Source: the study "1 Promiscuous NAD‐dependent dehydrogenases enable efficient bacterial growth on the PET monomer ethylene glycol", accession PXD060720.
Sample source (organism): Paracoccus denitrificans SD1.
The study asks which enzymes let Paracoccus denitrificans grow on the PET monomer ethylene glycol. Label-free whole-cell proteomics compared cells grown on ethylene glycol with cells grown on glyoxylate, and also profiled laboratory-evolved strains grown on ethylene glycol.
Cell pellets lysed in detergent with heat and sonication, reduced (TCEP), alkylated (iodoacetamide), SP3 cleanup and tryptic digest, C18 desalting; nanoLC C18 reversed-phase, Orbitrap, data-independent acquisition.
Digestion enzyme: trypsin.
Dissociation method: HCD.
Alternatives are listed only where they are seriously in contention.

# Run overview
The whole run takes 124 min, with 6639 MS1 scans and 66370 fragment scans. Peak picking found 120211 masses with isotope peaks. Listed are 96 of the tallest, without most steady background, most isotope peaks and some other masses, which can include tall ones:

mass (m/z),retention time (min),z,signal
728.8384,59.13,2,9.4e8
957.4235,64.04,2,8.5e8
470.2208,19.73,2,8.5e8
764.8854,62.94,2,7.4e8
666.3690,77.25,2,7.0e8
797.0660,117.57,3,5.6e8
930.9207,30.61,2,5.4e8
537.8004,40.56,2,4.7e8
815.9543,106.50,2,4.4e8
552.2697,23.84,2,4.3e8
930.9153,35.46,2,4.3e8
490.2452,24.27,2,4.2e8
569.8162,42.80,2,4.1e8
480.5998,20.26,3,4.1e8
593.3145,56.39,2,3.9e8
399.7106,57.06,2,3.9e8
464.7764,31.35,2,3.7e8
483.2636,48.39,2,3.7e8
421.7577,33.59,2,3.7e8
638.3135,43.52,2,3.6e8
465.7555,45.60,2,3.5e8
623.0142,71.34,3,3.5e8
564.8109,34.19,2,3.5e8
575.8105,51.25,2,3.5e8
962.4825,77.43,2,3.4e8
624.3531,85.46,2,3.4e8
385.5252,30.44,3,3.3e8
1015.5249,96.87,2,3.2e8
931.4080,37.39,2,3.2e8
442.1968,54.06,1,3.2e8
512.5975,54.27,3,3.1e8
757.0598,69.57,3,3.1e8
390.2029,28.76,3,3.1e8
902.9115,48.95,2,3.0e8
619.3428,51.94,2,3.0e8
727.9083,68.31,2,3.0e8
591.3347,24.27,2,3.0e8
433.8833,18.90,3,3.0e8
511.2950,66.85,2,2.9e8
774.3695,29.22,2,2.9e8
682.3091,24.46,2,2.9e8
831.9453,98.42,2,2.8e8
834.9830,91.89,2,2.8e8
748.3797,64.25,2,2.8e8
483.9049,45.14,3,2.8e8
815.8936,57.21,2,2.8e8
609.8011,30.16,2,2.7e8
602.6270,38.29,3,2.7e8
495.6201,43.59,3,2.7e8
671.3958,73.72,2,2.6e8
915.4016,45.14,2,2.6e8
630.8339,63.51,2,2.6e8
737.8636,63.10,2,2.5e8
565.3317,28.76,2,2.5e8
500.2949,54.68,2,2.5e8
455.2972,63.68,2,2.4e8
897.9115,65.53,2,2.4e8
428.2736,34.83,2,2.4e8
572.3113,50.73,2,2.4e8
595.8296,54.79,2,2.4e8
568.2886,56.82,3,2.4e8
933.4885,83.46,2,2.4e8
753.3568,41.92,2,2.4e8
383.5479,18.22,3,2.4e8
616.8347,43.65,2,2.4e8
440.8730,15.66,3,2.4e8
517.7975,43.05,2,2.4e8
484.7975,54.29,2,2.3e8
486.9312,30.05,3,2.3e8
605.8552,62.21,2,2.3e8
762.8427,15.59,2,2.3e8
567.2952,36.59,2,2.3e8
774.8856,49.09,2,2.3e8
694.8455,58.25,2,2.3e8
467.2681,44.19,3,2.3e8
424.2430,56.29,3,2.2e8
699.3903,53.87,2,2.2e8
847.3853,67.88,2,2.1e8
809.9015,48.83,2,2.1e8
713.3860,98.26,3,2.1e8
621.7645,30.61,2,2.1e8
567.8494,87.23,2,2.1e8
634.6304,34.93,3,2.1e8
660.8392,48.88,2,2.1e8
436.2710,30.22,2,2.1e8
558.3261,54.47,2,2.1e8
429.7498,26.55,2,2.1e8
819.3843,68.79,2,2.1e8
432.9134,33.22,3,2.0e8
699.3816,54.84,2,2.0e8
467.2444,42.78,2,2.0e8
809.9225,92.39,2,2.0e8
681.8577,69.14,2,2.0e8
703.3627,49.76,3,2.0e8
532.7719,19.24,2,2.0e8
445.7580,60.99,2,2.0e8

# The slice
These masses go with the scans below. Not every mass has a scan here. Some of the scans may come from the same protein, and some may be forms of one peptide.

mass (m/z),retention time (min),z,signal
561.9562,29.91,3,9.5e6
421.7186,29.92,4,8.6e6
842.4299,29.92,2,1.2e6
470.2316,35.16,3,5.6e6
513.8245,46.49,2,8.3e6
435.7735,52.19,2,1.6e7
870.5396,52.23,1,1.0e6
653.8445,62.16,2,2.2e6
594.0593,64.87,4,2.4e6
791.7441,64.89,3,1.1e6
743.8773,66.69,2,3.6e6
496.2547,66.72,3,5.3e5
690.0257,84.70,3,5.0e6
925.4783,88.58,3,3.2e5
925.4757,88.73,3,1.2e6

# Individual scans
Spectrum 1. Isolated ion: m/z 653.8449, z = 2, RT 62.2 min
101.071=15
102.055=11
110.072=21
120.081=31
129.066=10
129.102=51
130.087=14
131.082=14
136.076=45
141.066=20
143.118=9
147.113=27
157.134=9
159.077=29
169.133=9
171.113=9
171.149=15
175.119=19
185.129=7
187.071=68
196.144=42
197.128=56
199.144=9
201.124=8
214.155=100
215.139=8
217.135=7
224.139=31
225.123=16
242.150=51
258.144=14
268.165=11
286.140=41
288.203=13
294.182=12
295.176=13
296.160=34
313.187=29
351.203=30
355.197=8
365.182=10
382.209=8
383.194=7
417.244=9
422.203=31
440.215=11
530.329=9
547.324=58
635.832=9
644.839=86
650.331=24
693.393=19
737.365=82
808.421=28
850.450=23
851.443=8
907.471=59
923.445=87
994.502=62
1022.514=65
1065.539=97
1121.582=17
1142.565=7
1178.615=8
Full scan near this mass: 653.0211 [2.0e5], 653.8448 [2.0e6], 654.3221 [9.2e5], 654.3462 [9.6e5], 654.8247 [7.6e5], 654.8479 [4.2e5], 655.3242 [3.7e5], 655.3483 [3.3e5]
Explained peaks: 147.113 [y1], 294.182 [y2], 351.203 [y3], 547.324 [y5], 650.331 [y6], 737.365 [y7], 850.450 [y8], 907.471 [y9], 994.502 [y10], 1065.539 [y11], 1178.615 [y12], 242.150 [b2], 313.187 [b3], 129.102 [y1-18], 130.087 [y1-17], 224.139 [b2-18], 225.123 [b2-17], 295.176 [b3-18], 296.160 [b3-17], 382.209 [b4-18], 383.194 [b4-17], 440.215 [b5-17], 1142.565 [b12-18], 101.071 [a1], 214.155 [a2], 644.839 [prec-18^2], 131.082 [int. AS-28], 141.066 [int. AS-18], 143.118 [int. GL-28], 157.134 [int. LA-28], 159.077 [int. AS], 169.133 [int. PV-28], 171.113 [int. GL], 185.129 [int. LA], 197.128 [int. PV], 201.124 [int. LS], 258.144 [int. SGL], 120.081 [imm. F]
Likeliest peptide: QLASGLSCPVGFK (prob. 90%)
From: Phospho-2-dehydro-3-deoxyheptonate aldolase (Pden_4791, A1BBF8)
Likely interfering peptide: GEVVDDYLELR, charge 2, m/z 654.33; its peaks: 175.119 [y1], 187.071 [b2], 286.140 [b3], 288.203 [y2], 417.244 [y3], 530.329 [y4], 693.393 [y5], 808.421 [y6], 923.445 [y7], 1022.514 [y8], 1121.582 [y9]

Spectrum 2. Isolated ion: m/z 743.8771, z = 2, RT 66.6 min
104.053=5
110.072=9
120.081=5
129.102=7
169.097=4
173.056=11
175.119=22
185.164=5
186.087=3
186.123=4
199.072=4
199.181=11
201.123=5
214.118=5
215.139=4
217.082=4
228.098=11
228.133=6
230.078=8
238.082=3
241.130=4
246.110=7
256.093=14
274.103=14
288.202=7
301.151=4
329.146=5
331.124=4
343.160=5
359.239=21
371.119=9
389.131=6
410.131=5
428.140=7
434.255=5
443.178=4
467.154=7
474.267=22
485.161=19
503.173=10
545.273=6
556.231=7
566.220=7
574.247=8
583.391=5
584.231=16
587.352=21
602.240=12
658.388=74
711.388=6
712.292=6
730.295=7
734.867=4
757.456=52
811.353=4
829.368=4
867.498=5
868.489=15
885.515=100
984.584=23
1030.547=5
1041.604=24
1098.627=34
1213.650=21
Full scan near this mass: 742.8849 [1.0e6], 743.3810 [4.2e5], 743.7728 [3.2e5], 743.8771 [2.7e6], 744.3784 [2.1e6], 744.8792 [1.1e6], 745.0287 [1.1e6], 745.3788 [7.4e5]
Explained peaks: 175.119 [y1], 288.202 [y2], 359.239 [y3], 474.267 [y4], 587.352 [y5], 658.388 [y6], 757.456 [y7], 885.515 [y8], 984.584 [y9], 1041.604 [y10], 1098.627 [y11], 1213.650 [y12], 173.056 [b2], 274.103 [b3], 389.131 [b4], 503.173 [b6], 602.240 [b7], 730.295 [b8], 829.368 [b9], 867.498 [y8-18], 868.489 [y8-17], 434.255 [y8-18^2], 256.093 [b3-18], 371.119 [b4-18], 428.140 [b5-18], 485.161 [b6-18], 584.231 [b7-18], 712.292 [b8-18], 811.353 [b9-18], 246.110 [a3], 574.247 [a7], 734.867 [prec-18^2], 199.072 [int. TD-18], 214.118 [int. GGV], 217.082 [int. TD], 228.133 [int. VQ], 230.078 [int. DGG], 329.146 [int. DGGV], 331.124 [int. GTDG]
Likeliest peptide: N[+0.9840]GTDGGVQVALDAIR (prob. 99%)
From: Phospho-2-dehydro-3-deoxyheptonate aldolase (Pden_4791, A1BBF8)

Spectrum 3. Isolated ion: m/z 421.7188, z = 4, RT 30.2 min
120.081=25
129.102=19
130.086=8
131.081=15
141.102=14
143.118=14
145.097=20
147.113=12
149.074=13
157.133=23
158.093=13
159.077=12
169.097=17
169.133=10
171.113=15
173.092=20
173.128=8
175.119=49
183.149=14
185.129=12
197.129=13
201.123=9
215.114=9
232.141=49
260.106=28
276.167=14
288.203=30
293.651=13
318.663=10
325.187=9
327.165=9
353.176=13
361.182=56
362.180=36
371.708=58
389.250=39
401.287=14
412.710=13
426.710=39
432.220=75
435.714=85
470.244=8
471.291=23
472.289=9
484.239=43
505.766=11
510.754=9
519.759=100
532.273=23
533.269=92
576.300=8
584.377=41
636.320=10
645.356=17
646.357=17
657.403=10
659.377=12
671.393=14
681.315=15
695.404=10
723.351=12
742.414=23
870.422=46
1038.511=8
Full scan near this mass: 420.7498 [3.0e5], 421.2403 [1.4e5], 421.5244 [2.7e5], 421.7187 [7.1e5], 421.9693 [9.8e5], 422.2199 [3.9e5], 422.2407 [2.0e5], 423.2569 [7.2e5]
Explained peaks: 175.119 [y1], 232.141 [y2], 361.182 [y3], 432.220 [y4], 533.269 [y5], 646.357 [y6], 159.077 [b2], 636.320 [b6], 318.663 [b6^2], 723.351 [b7], 362.180 [b7^2], 870.422 [b8], 435.714 [b8^2], 484.239 [b9^2], 1038.511 [b10], 519.759 [b10^2], 576.300 [b11^2], 158.093 [y1-17], 215.114 [y2-17], 353.176 [b7-18^2], 426.710 [b8-18^2], 510.754 [b10-18^2], 131.081 [a2], 141.102 [int. PA-28], 145.097 [int. TA-28], 157.133 [int. AI-28], 169.097 [int. PA], 173.092 [int. TA], 185.129 [int. AI], 120.081 [imm. F]
Likeliest peptide: SASRPHSFPAITAEGR (prob. 99%)
From: Phospho-2-dehydro-3-deoxyheptonate aldolase (Pden_4791, A1BBF8)

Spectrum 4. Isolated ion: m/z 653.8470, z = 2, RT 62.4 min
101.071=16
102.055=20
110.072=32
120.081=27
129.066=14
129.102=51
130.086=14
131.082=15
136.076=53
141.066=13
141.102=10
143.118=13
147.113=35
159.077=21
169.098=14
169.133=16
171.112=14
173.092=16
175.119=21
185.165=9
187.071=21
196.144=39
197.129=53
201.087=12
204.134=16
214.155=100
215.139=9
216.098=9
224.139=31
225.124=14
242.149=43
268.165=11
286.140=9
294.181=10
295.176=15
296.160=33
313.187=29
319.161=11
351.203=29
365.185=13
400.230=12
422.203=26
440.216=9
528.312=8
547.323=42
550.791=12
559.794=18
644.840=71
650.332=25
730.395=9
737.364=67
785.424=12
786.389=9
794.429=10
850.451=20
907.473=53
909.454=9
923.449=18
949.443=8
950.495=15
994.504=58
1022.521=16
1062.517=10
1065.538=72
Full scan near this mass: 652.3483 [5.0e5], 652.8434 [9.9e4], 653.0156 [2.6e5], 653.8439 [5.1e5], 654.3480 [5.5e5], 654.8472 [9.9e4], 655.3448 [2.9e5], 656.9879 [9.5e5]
The same precursor as scan 1 and at about the same time. The peaks in common include that scan's y3, y5, y6, y7, y8, y9, y10 and y11.
Explained peaks: 147.113 [y1], 294.181 [y2], 351.203 [y3], 547.323 [y5], 650.332 [y6], 737.364 [y7], 850.451 [y8], 907.473 [y9], 994.504 [y10], 1065.538 [y11], 242.149 [b2], 313.187 [b3], 129.102 [y1-18], 130.086 [y1-17], 224.139 [b2-18], 225.124 [b2-17], 295.176 [b3-18], 296.160 [b3-17], 440.216 [b5-17], 101.071 [a1], 214.155 [a2], 644.840 [prec-18^2], 131.082 [int. AS-28], 141.066 [int. AS-18], 143.118 [int. GL-28], 159.077 [int. AS], 169.133 [int. PV-28], 171.112 [int. GL], 197.129 [int. PV], 216.098 [int. ASG], 120.081 [imm. F]
Likeliest peptide: QLASGLSCPVGFK (prob. 90%)
From: Phospho-2-dehydro-3-deoxyheptonate aldolase (Pden_4791, A1BBF8)

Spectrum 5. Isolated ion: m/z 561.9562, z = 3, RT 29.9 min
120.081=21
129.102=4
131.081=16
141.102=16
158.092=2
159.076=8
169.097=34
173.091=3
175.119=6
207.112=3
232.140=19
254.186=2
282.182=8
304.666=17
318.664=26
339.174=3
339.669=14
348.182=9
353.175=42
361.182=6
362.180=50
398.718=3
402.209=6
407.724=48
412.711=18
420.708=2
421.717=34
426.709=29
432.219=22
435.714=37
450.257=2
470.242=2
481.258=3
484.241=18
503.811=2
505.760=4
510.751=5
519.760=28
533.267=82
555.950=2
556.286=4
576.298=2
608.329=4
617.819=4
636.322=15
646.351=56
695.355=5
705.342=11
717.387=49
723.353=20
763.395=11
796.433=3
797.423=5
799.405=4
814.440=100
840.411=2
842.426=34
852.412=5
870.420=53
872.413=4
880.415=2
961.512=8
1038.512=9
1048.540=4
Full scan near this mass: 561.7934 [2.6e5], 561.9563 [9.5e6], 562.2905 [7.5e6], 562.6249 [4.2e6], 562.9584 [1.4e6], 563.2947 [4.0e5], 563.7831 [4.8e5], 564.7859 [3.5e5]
The same neutral mass as scan 3, in a different charge state and at about the same time. Recurring here: scan 3's b10^2, b11^2, y1, y2, y3, y4, y5 and y6.
Explained peaks: 175.119 [y1], 232.140 [y2], 361.182 [y3], 432.219 [y4], 533.267 [y5], 646.351 [y6], 717.387 [y7], 814.440 [y8], 407.724 [y8^2], 961.512 [y9], 481.258 [y9^2], 1048.540 [y10], 763.395 [y14^2], 159.076 [b2], 402.209 [b4], 636.322 [b6], 318.664 [b6^2], 723.353 [b7], 362.180 [b7^2], 870.420 [b8], 435.714 [b8^2], 484.241 [b9^2], 1038.512 [b10], 519.760 [b10^2], 576.298 [b11^2], 158.092 [y1-17], 796.433 [y8-18], 398.718 [y8-18^2], 705.342 [b7-18], 353.175 [b7-18^2], 852.412 [b8-18], 426.709 [b8-18^2], 510.751 [b10-18^2], 617.819 [b12-18^2], 131.081 [a2], 608.329 [a6], 695.355 [a7], 555.950 [prec-18^3], 556.286 [prec-17^3], 842.426 [prec^2], 141.102 [int. PA-28], 169.097 [int. PA], 173.091 [int. TA], 282.182 [int. PAI], 120.081 [imm. F]
Likeliest peptide: SASRPHSFPAITAEGR (prob. 99%)
From: Phospho-2-dehydro-3-deoxyheptonate aldolase (Pden_4791, A1BBF8)

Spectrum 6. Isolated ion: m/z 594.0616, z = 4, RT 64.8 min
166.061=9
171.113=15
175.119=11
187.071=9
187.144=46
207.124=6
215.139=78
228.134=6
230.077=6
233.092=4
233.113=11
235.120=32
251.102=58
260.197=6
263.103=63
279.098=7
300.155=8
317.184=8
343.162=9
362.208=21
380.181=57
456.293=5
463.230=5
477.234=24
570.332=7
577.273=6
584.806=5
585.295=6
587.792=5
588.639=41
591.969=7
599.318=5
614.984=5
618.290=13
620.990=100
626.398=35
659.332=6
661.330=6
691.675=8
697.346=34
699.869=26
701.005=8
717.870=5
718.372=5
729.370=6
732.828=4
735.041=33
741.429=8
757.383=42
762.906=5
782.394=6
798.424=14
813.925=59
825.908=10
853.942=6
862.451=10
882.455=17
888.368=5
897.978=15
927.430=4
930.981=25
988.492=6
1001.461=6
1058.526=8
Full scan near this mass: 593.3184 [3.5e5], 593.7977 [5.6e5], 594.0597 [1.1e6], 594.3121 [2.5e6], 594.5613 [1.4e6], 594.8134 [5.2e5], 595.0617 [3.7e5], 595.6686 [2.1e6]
Explained peaks: 175.119 [y1], 456.293 [y4], 626.398 [y6], 741.429 [y7], 570.332 [y10^2], 699.869 [y13^2], 757.383 [y14^2], 813.925 [y15^2], 882.455 [y16^2], 588.639 [y16^3], 930.981 [y17^2], 620.990 [y17^3], 988.492 [y18^2], 659.332 [y18^3], 697.346 [y19^3], 735.041 [y20^3], 171.113 [b2], 362.208 [y7-18^2], 729.370 [b7-18], 207.124 [int. PH-28], 228.134 [int. IN], 230.077 [int. ND], 235.120 [int. PH], 343.162 [int. IND], 463.230 [int. DPHL]
Likeliest peptide: GLINDPHLDGSDRIEDGLPLAR (prob. 99%)
From: Phospho-2-dehydro-3-deoxyheptonate aldolase (Pden_4791, A1BBF8)

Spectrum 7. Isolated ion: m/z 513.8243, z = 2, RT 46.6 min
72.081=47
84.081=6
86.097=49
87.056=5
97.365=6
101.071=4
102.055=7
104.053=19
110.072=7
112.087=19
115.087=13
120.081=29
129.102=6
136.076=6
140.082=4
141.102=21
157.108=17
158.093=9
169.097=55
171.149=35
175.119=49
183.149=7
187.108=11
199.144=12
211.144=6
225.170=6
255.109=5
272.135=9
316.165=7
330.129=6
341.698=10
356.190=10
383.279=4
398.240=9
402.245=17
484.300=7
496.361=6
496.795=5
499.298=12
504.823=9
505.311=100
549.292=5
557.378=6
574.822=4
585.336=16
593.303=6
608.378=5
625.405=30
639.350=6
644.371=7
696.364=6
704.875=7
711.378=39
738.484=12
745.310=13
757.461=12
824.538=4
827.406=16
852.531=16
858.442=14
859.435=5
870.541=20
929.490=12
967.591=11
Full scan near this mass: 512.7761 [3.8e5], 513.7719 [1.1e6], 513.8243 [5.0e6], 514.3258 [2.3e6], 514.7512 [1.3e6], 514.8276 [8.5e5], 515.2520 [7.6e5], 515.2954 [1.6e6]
Explained peaks: 175.119 [y1], 402.245 [y3], 644.371 [y5], 757.461 [y6], 870.541 [y7], 383.279 [b3], 496.361 [b4], 625.405 [b5], 738.484 [b6], 852.531 [b7], 157.108 [y1-18], 158.093 [y1-17], 272.135 [y2-17], 608.378 [b5-17], 824.538 [a7], 504.823 [prec-18^2], 505.311 [prec-17^2], 86.097 [imm. L/I], 87.056 [imm. N], 102.055 [imm. E], 112.087 [imm. R-17]
Likeliest peptide: RLLLEINR (prob. 99%)
From: Phospho-2-dehydro-3-deoxyheptonate aldolase (Pden_4791, A1BBF8)

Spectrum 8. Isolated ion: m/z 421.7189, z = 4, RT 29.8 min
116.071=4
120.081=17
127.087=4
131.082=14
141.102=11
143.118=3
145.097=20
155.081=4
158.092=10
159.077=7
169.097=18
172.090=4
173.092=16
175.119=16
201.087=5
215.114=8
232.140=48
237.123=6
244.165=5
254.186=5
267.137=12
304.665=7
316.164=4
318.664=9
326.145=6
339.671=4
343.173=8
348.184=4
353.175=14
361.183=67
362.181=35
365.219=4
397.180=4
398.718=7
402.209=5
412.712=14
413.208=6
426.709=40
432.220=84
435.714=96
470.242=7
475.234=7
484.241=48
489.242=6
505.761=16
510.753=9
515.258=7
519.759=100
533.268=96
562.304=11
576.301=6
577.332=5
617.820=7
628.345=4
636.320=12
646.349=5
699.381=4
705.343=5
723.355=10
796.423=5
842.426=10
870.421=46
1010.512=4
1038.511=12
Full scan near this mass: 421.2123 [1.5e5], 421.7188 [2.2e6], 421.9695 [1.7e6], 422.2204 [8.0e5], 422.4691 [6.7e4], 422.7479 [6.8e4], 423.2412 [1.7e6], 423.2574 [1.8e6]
The same neutral mass as scan 5, in a different charge state and at about the same time. Recurring here: that scan's b10^2, b11^2, y1, y2, y3, y4, y5 and y6.
Explained peaks: 175.119 [y1], 232.140 [y2], 361.183 [y3], 432.220 [y4], 533.268 [y5], 267.137 [y5^2], 646.349 [y6], 159.077 [b2], 402.209 [b4], 636.320 [b6], 318.664 [b6^2], 723.355 [b7], 362.181 [b7^2], 870.421 [b8], 435.714 [b8^2], 484.241 [b9^2], 1038.511 [b10], 519.759 [b10^2], 576.301 [b11^2], 158.092 [y1-17], 215.114 [y2-17], 343.173 [y3-18], 172.090 [y3-18^2], 515.258 [y5-18], 628.345 [y6-18], 699.381 [y7-18], 796.423 [y8-18], 398.718 [y8-18^2], 705.343 [b7-18], 353.175 [b7-18^2], 426.709 [b8-18^2], 475.234 [b9-18^2], 510.753 [b10-18^2], 617.820 [b12-18^2], 131.082 [a2], 1010.512 [a10], 842.426 [prec^2], 141.102 [int. PA-28], 145.097 [int. TA-28], 155.081 [int. TA-18], 169.097 [int. PA], 173.092 [int. TA], 201.087 [int. AE], 316.164 [int. FPA], 120.081 [imm. F]
Likeliest peptide: SASRPHSFPAITAEGR (prob. 99%)
From: Phospho-2-dehydro-3-deoxyheptonate aldolase (Pden_4791, A1BBF8)

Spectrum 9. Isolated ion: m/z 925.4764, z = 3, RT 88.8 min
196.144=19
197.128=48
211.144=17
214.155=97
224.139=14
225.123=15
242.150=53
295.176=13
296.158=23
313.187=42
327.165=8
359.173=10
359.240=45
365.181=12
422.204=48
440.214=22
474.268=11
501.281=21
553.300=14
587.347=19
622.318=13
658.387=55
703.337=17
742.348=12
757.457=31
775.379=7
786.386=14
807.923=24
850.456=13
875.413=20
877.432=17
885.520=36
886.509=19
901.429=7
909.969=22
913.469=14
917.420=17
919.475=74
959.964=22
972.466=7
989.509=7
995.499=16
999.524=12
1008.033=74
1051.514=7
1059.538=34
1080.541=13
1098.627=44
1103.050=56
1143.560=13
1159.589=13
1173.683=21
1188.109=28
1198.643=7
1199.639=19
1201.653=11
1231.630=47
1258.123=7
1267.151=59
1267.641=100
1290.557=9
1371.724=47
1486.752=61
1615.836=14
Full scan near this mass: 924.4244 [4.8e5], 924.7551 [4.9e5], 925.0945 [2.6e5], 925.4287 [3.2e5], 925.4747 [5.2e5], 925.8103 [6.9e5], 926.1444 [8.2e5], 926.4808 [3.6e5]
Against scan 2, the neutral mass is about 1287.67 Da heavier. The peaks in common include scan 2's y3, y4, y5, y6, y7, y8 and y11.
Explained peaks: 359.240 [y3], 474.268 [y4], 587.347 [y5], 658.387 [y6], 757.457 [y7], 885.520 [y8], 1098.627 [y11], 1371.724 [y14], 1486.752 [y15], 807.923 [y16^2], 909.969 [y18^2], 1008.033 [y20^2], 1059.538 [y21^2], 1103.050 [y22^2], 1159.589 [y23^2], 1188.109 [y24^2], 1231.630 [y25^2], 1267.151 [y26^2], 242.150 [b2], 313.187 [b3], 999.524 [y20-17^2], 1258.123 [y26-18^2], 224.139 [b2-18], 225.123 [b2-17], 295.176 [b3-18], 296.158 [b3-17], 440.214 [b5-17], 553.300 [b6-17], 742.348 [b8-18], 995.499 [b11-18], 1143.560 [b12-17], 214.155 [a2], 919.475 [prec-18^3], 197.128 [int. PV]
Likeliest peptide: QLASGLSCPVGFKN[+0.9840]GTDGGVQVALDAIR (prob. 90%)
From: Phospho-2-dehydro-3-deoxyheptonate aldolase (Pden_4791, A1BBF8)

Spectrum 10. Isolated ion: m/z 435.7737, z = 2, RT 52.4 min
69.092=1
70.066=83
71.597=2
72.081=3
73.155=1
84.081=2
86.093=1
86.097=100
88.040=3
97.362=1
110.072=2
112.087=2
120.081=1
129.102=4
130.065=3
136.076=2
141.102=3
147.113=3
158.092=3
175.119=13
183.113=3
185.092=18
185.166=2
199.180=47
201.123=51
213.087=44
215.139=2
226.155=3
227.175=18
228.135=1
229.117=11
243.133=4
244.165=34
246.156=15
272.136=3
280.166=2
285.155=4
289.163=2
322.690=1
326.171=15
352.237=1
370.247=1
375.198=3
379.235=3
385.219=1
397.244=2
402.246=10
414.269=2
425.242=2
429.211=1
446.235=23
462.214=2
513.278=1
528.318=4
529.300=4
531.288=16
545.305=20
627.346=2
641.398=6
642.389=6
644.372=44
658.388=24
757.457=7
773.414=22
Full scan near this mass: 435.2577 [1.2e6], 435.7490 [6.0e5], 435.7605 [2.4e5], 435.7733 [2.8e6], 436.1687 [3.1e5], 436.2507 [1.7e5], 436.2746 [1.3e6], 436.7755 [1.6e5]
Relative to scan 7, the neutral mass is about 156.10 Da lighter. Shared peaks include that scan's y1, y3, y5 and y6. Moved by the same mass: that scan's b3 to 227.175 (b2 here).
Explained peaks: 175.119 [y1], 289.163 [y2], 402.246 [y3], 531.288 [y4], 644.372 [y5], 322.690 [y5^2], 757.457 [y6], 379.235 [y6^2], 227.175 [b2], 158.092 [y1-17], 272.136 [y2-17], 385.219 [y3-17], 513.278 [y4-18], 627.346 [y5-17], 199.180 [a2], 86.097 [imm. L/I], 112.087 [imm. R-17]
Likeliest peptide: LLLEINR (prob. 98%)
From: Phospho-2-dehydro-3-deoxyheptonate aldolase (Pden_4791, A1BBF8)

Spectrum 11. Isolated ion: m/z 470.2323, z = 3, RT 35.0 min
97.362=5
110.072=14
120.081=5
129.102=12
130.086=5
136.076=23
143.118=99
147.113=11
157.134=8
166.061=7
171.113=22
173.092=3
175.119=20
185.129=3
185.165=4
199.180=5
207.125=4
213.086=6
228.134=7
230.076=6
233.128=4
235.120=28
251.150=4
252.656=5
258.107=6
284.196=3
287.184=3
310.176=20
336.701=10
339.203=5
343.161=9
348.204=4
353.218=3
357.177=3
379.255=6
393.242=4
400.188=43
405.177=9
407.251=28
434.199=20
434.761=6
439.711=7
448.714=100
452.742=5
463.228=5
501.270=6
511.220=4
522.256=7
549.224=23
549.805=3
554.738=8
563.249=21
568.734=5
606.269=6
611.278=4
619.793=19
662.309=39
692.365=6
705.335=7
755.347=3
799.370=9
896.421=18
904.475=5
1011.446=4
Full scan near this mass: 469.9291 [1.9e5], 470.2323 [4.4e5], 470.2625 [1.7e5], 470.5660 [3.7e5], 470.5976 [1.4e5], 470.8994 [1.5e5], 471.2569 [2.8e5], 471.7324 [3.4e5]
Compared with scan 6, this peptide measures about 964.54 Da lighter. Recurring here: scan 6's b2 and y1. Shifted by that mass, divided by the ion's charge: that scan's y16^2 to 400.188 (y7^2 here), y17^2 to 448.714 (y8^2 here).
Explained peaks: 175.119 [y1], 434.199 [y4], 549.224 [y5], 662.309 [y6], 799.370 [y7], 400.188 [y7^2], 896.421 [y8], 448.714 [y8^2], 1011.446 [y9], 563.249 [y10^2], 619.793 [y11^2], 171.113 [b2], 284.196 [b3], 439.711 [y8-18^2], 554.738 [y10-17^2], 611.278 [y11-17^2], 143.118 [a2], 207.125 [int. PH-28], 213.086 [int. DP], 228.134 [int. IN], 230.076 [int. ND], 235.120 [int. PH], 251.150 [int. HL], 343.161 [int. IND], 348.204 [int. PHL], 463.228 [int. DPHL], 110.072 [imm. H]
Likeliest peptide: GLINDPHLDGSDR (prob. 99%)
From: Phospho-2-dehydro-3-deoxyheptonate aldolase (Pden_4791, A1BBF8)

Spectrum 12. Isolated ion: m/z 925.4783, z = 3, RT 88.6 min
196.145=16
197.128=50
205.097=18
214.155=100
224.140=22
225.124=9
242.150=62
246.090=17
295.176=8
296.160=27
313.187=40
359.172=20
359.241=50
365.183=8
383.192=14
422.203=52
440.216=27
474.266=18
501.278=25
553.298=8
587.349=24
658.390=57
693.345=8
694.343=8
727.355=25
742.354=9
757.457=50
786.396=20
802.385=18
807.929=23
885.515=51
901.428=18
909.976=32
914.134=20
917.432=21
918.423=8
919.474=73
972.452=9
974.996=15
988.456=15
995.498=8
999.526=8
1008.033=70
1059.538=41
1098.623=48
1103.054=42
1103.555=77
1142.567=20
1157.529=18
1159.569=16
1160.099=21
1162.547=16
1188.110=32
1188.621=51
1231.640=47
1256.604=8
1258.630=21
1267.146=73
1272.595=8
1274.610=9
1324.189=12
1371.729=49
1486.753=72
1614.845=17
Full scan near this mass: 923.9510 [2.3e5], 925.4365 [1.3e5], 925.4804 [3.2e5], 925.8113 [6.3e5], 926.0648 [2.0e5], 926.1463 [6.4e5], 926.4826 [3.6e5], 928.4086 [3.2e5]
The same precursor as scan 9 and at about the same time. Recurring here: that scan's y15, y16^2, y18^2, y20^2, y21^2, y22^2, y24^2 and y26^2.
Explained peaks: 359.241 [y3], 474.266 [y4], 587.349 [y5], 658.390 [y6], 757.457 [y7], 885.515 [y8], 1098.623 [y11], 1371.729 [y14], 1486.753 [y15], 1614.845 [y16], 807.929 [y16^2], 909.976 [y18^2], 1008.033 [y20^2], 1059.538 [y21^2], 1103.054 [y22^2], 1188.110 [y24^2], 1267.146 [y26^2], 242.150 [b2], 313.187 [b3], 999.526 [y20-17^2], 1258.630 [y26-17^2], 224.140 [b2-18], 225.124 [b2-17], 295.176 [b3-18], 296.160 [b3-17], 383.192 [b4-17], 440.216 [b5-17], 553.298 [b6-17], 742.354 [b8-18], 995.498 [b11-18], 1142.567 [b12-18], 693.345 [b14-18^2], 214.155 [a2], 919.474 [prec-18^3], 197.128 [int. PV], 205.097 [int. GF], 1103.555 [y22^2 iso1], 1188.621 [y24^2 iso1]
Likeliest peptide: QLASGLSCPVGFKN[+0.9840]GTDGGVQVALDAIR (prob. 90%)
From: Phospho-2-dehydro-3-deoxyheptonate aldolase (Pden_4791, A1BBF8)

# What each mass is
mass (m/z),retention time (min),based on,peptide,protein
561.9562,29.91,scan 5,SASRPHSFPAITAEGR,Phospho-2-dehydro-3-deoxyheptonate aldolase (A1BBF8)
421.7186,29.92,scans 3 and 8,SASRPHSFPAITAEGR,Phospho-2-dehydro-3-deoxyheptonate aldolase (A1BBF8)
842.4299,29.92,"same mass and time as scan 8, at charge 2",SASRPHSFPAITAEGR,Phospho-2-dehydro-3-deoxyheptonate aldolase (A1BBF8)
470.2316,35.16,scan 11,GLINDPHLDGSDR,Phospho-2-dehydro-3-deoxyheptonate aldolase (A1BBF8)
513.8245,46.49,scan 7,RLLLEINR,Phospho-2-dehydro-3-deoxyheptonate aldolase (A1BBF8)
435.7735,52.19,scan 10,LLLEINR,Phospho-2-dehydro-3-deoxyheptonate aldolase (A1BBF8)
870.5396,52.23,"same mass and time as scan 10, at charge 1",LLLEINR,Phospho-2-dehydro-3-deoxyheptonate aldolase (A1BBF8)
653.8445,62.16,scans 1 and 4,QLASGLSCPVGFK,Phospho-2-dehydro-3-deoxyheptonate aldolase (A1BBF8)
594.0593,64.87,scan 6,GLINDPHLDGSDRIEDGLPLAR,Phospho-2-dehydro-3-deoxyheptonate aldolase (A1BBF8)
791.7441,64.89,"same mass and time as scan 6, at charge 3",GLINDPHLDGSDRIEDGLPLAR,Phospho-2-dehydro-3-deoxyheptonate aldolase (A1BBF8)
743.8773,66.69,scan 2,N[+0.9840]GTDGGVQVALDAIR,Phospho-2-dehydro-3-deoxyheptonate aldolase (A1BBF8)
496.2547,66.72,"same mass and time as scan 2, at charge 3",N[+0.9840]GTDGGVQVALDAIR,Phospho-2-dehydro-3-deoxyheptonate aldolase (A1BBF8)
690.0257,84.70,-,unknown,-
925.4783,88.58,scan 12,QLASGLSCPVGFKN[+0.9840]GTDGGVQVALDAIR,Phospho-2-dehydro-3-deoxyheptonate aldolase (A1BBF8)
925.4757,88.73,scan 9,QLASGLSCPVGFKN[+0.9840]GTDGGVQVALDAIR,Phospho-2-dehydro-3-deoxyheptonate aldolase (A1BBF8)

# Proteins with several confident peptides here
- Scans 1, 2, 3, 4, 5, 6, 7, 8, 9, 10, 11 and 12: 8 peptides of Phospho-2-dehydro-3-deoxyheptonate aldolase (Pden_4791, A1BBF8). These scans cover residues 119-148 and 187-230 of its 367 residues.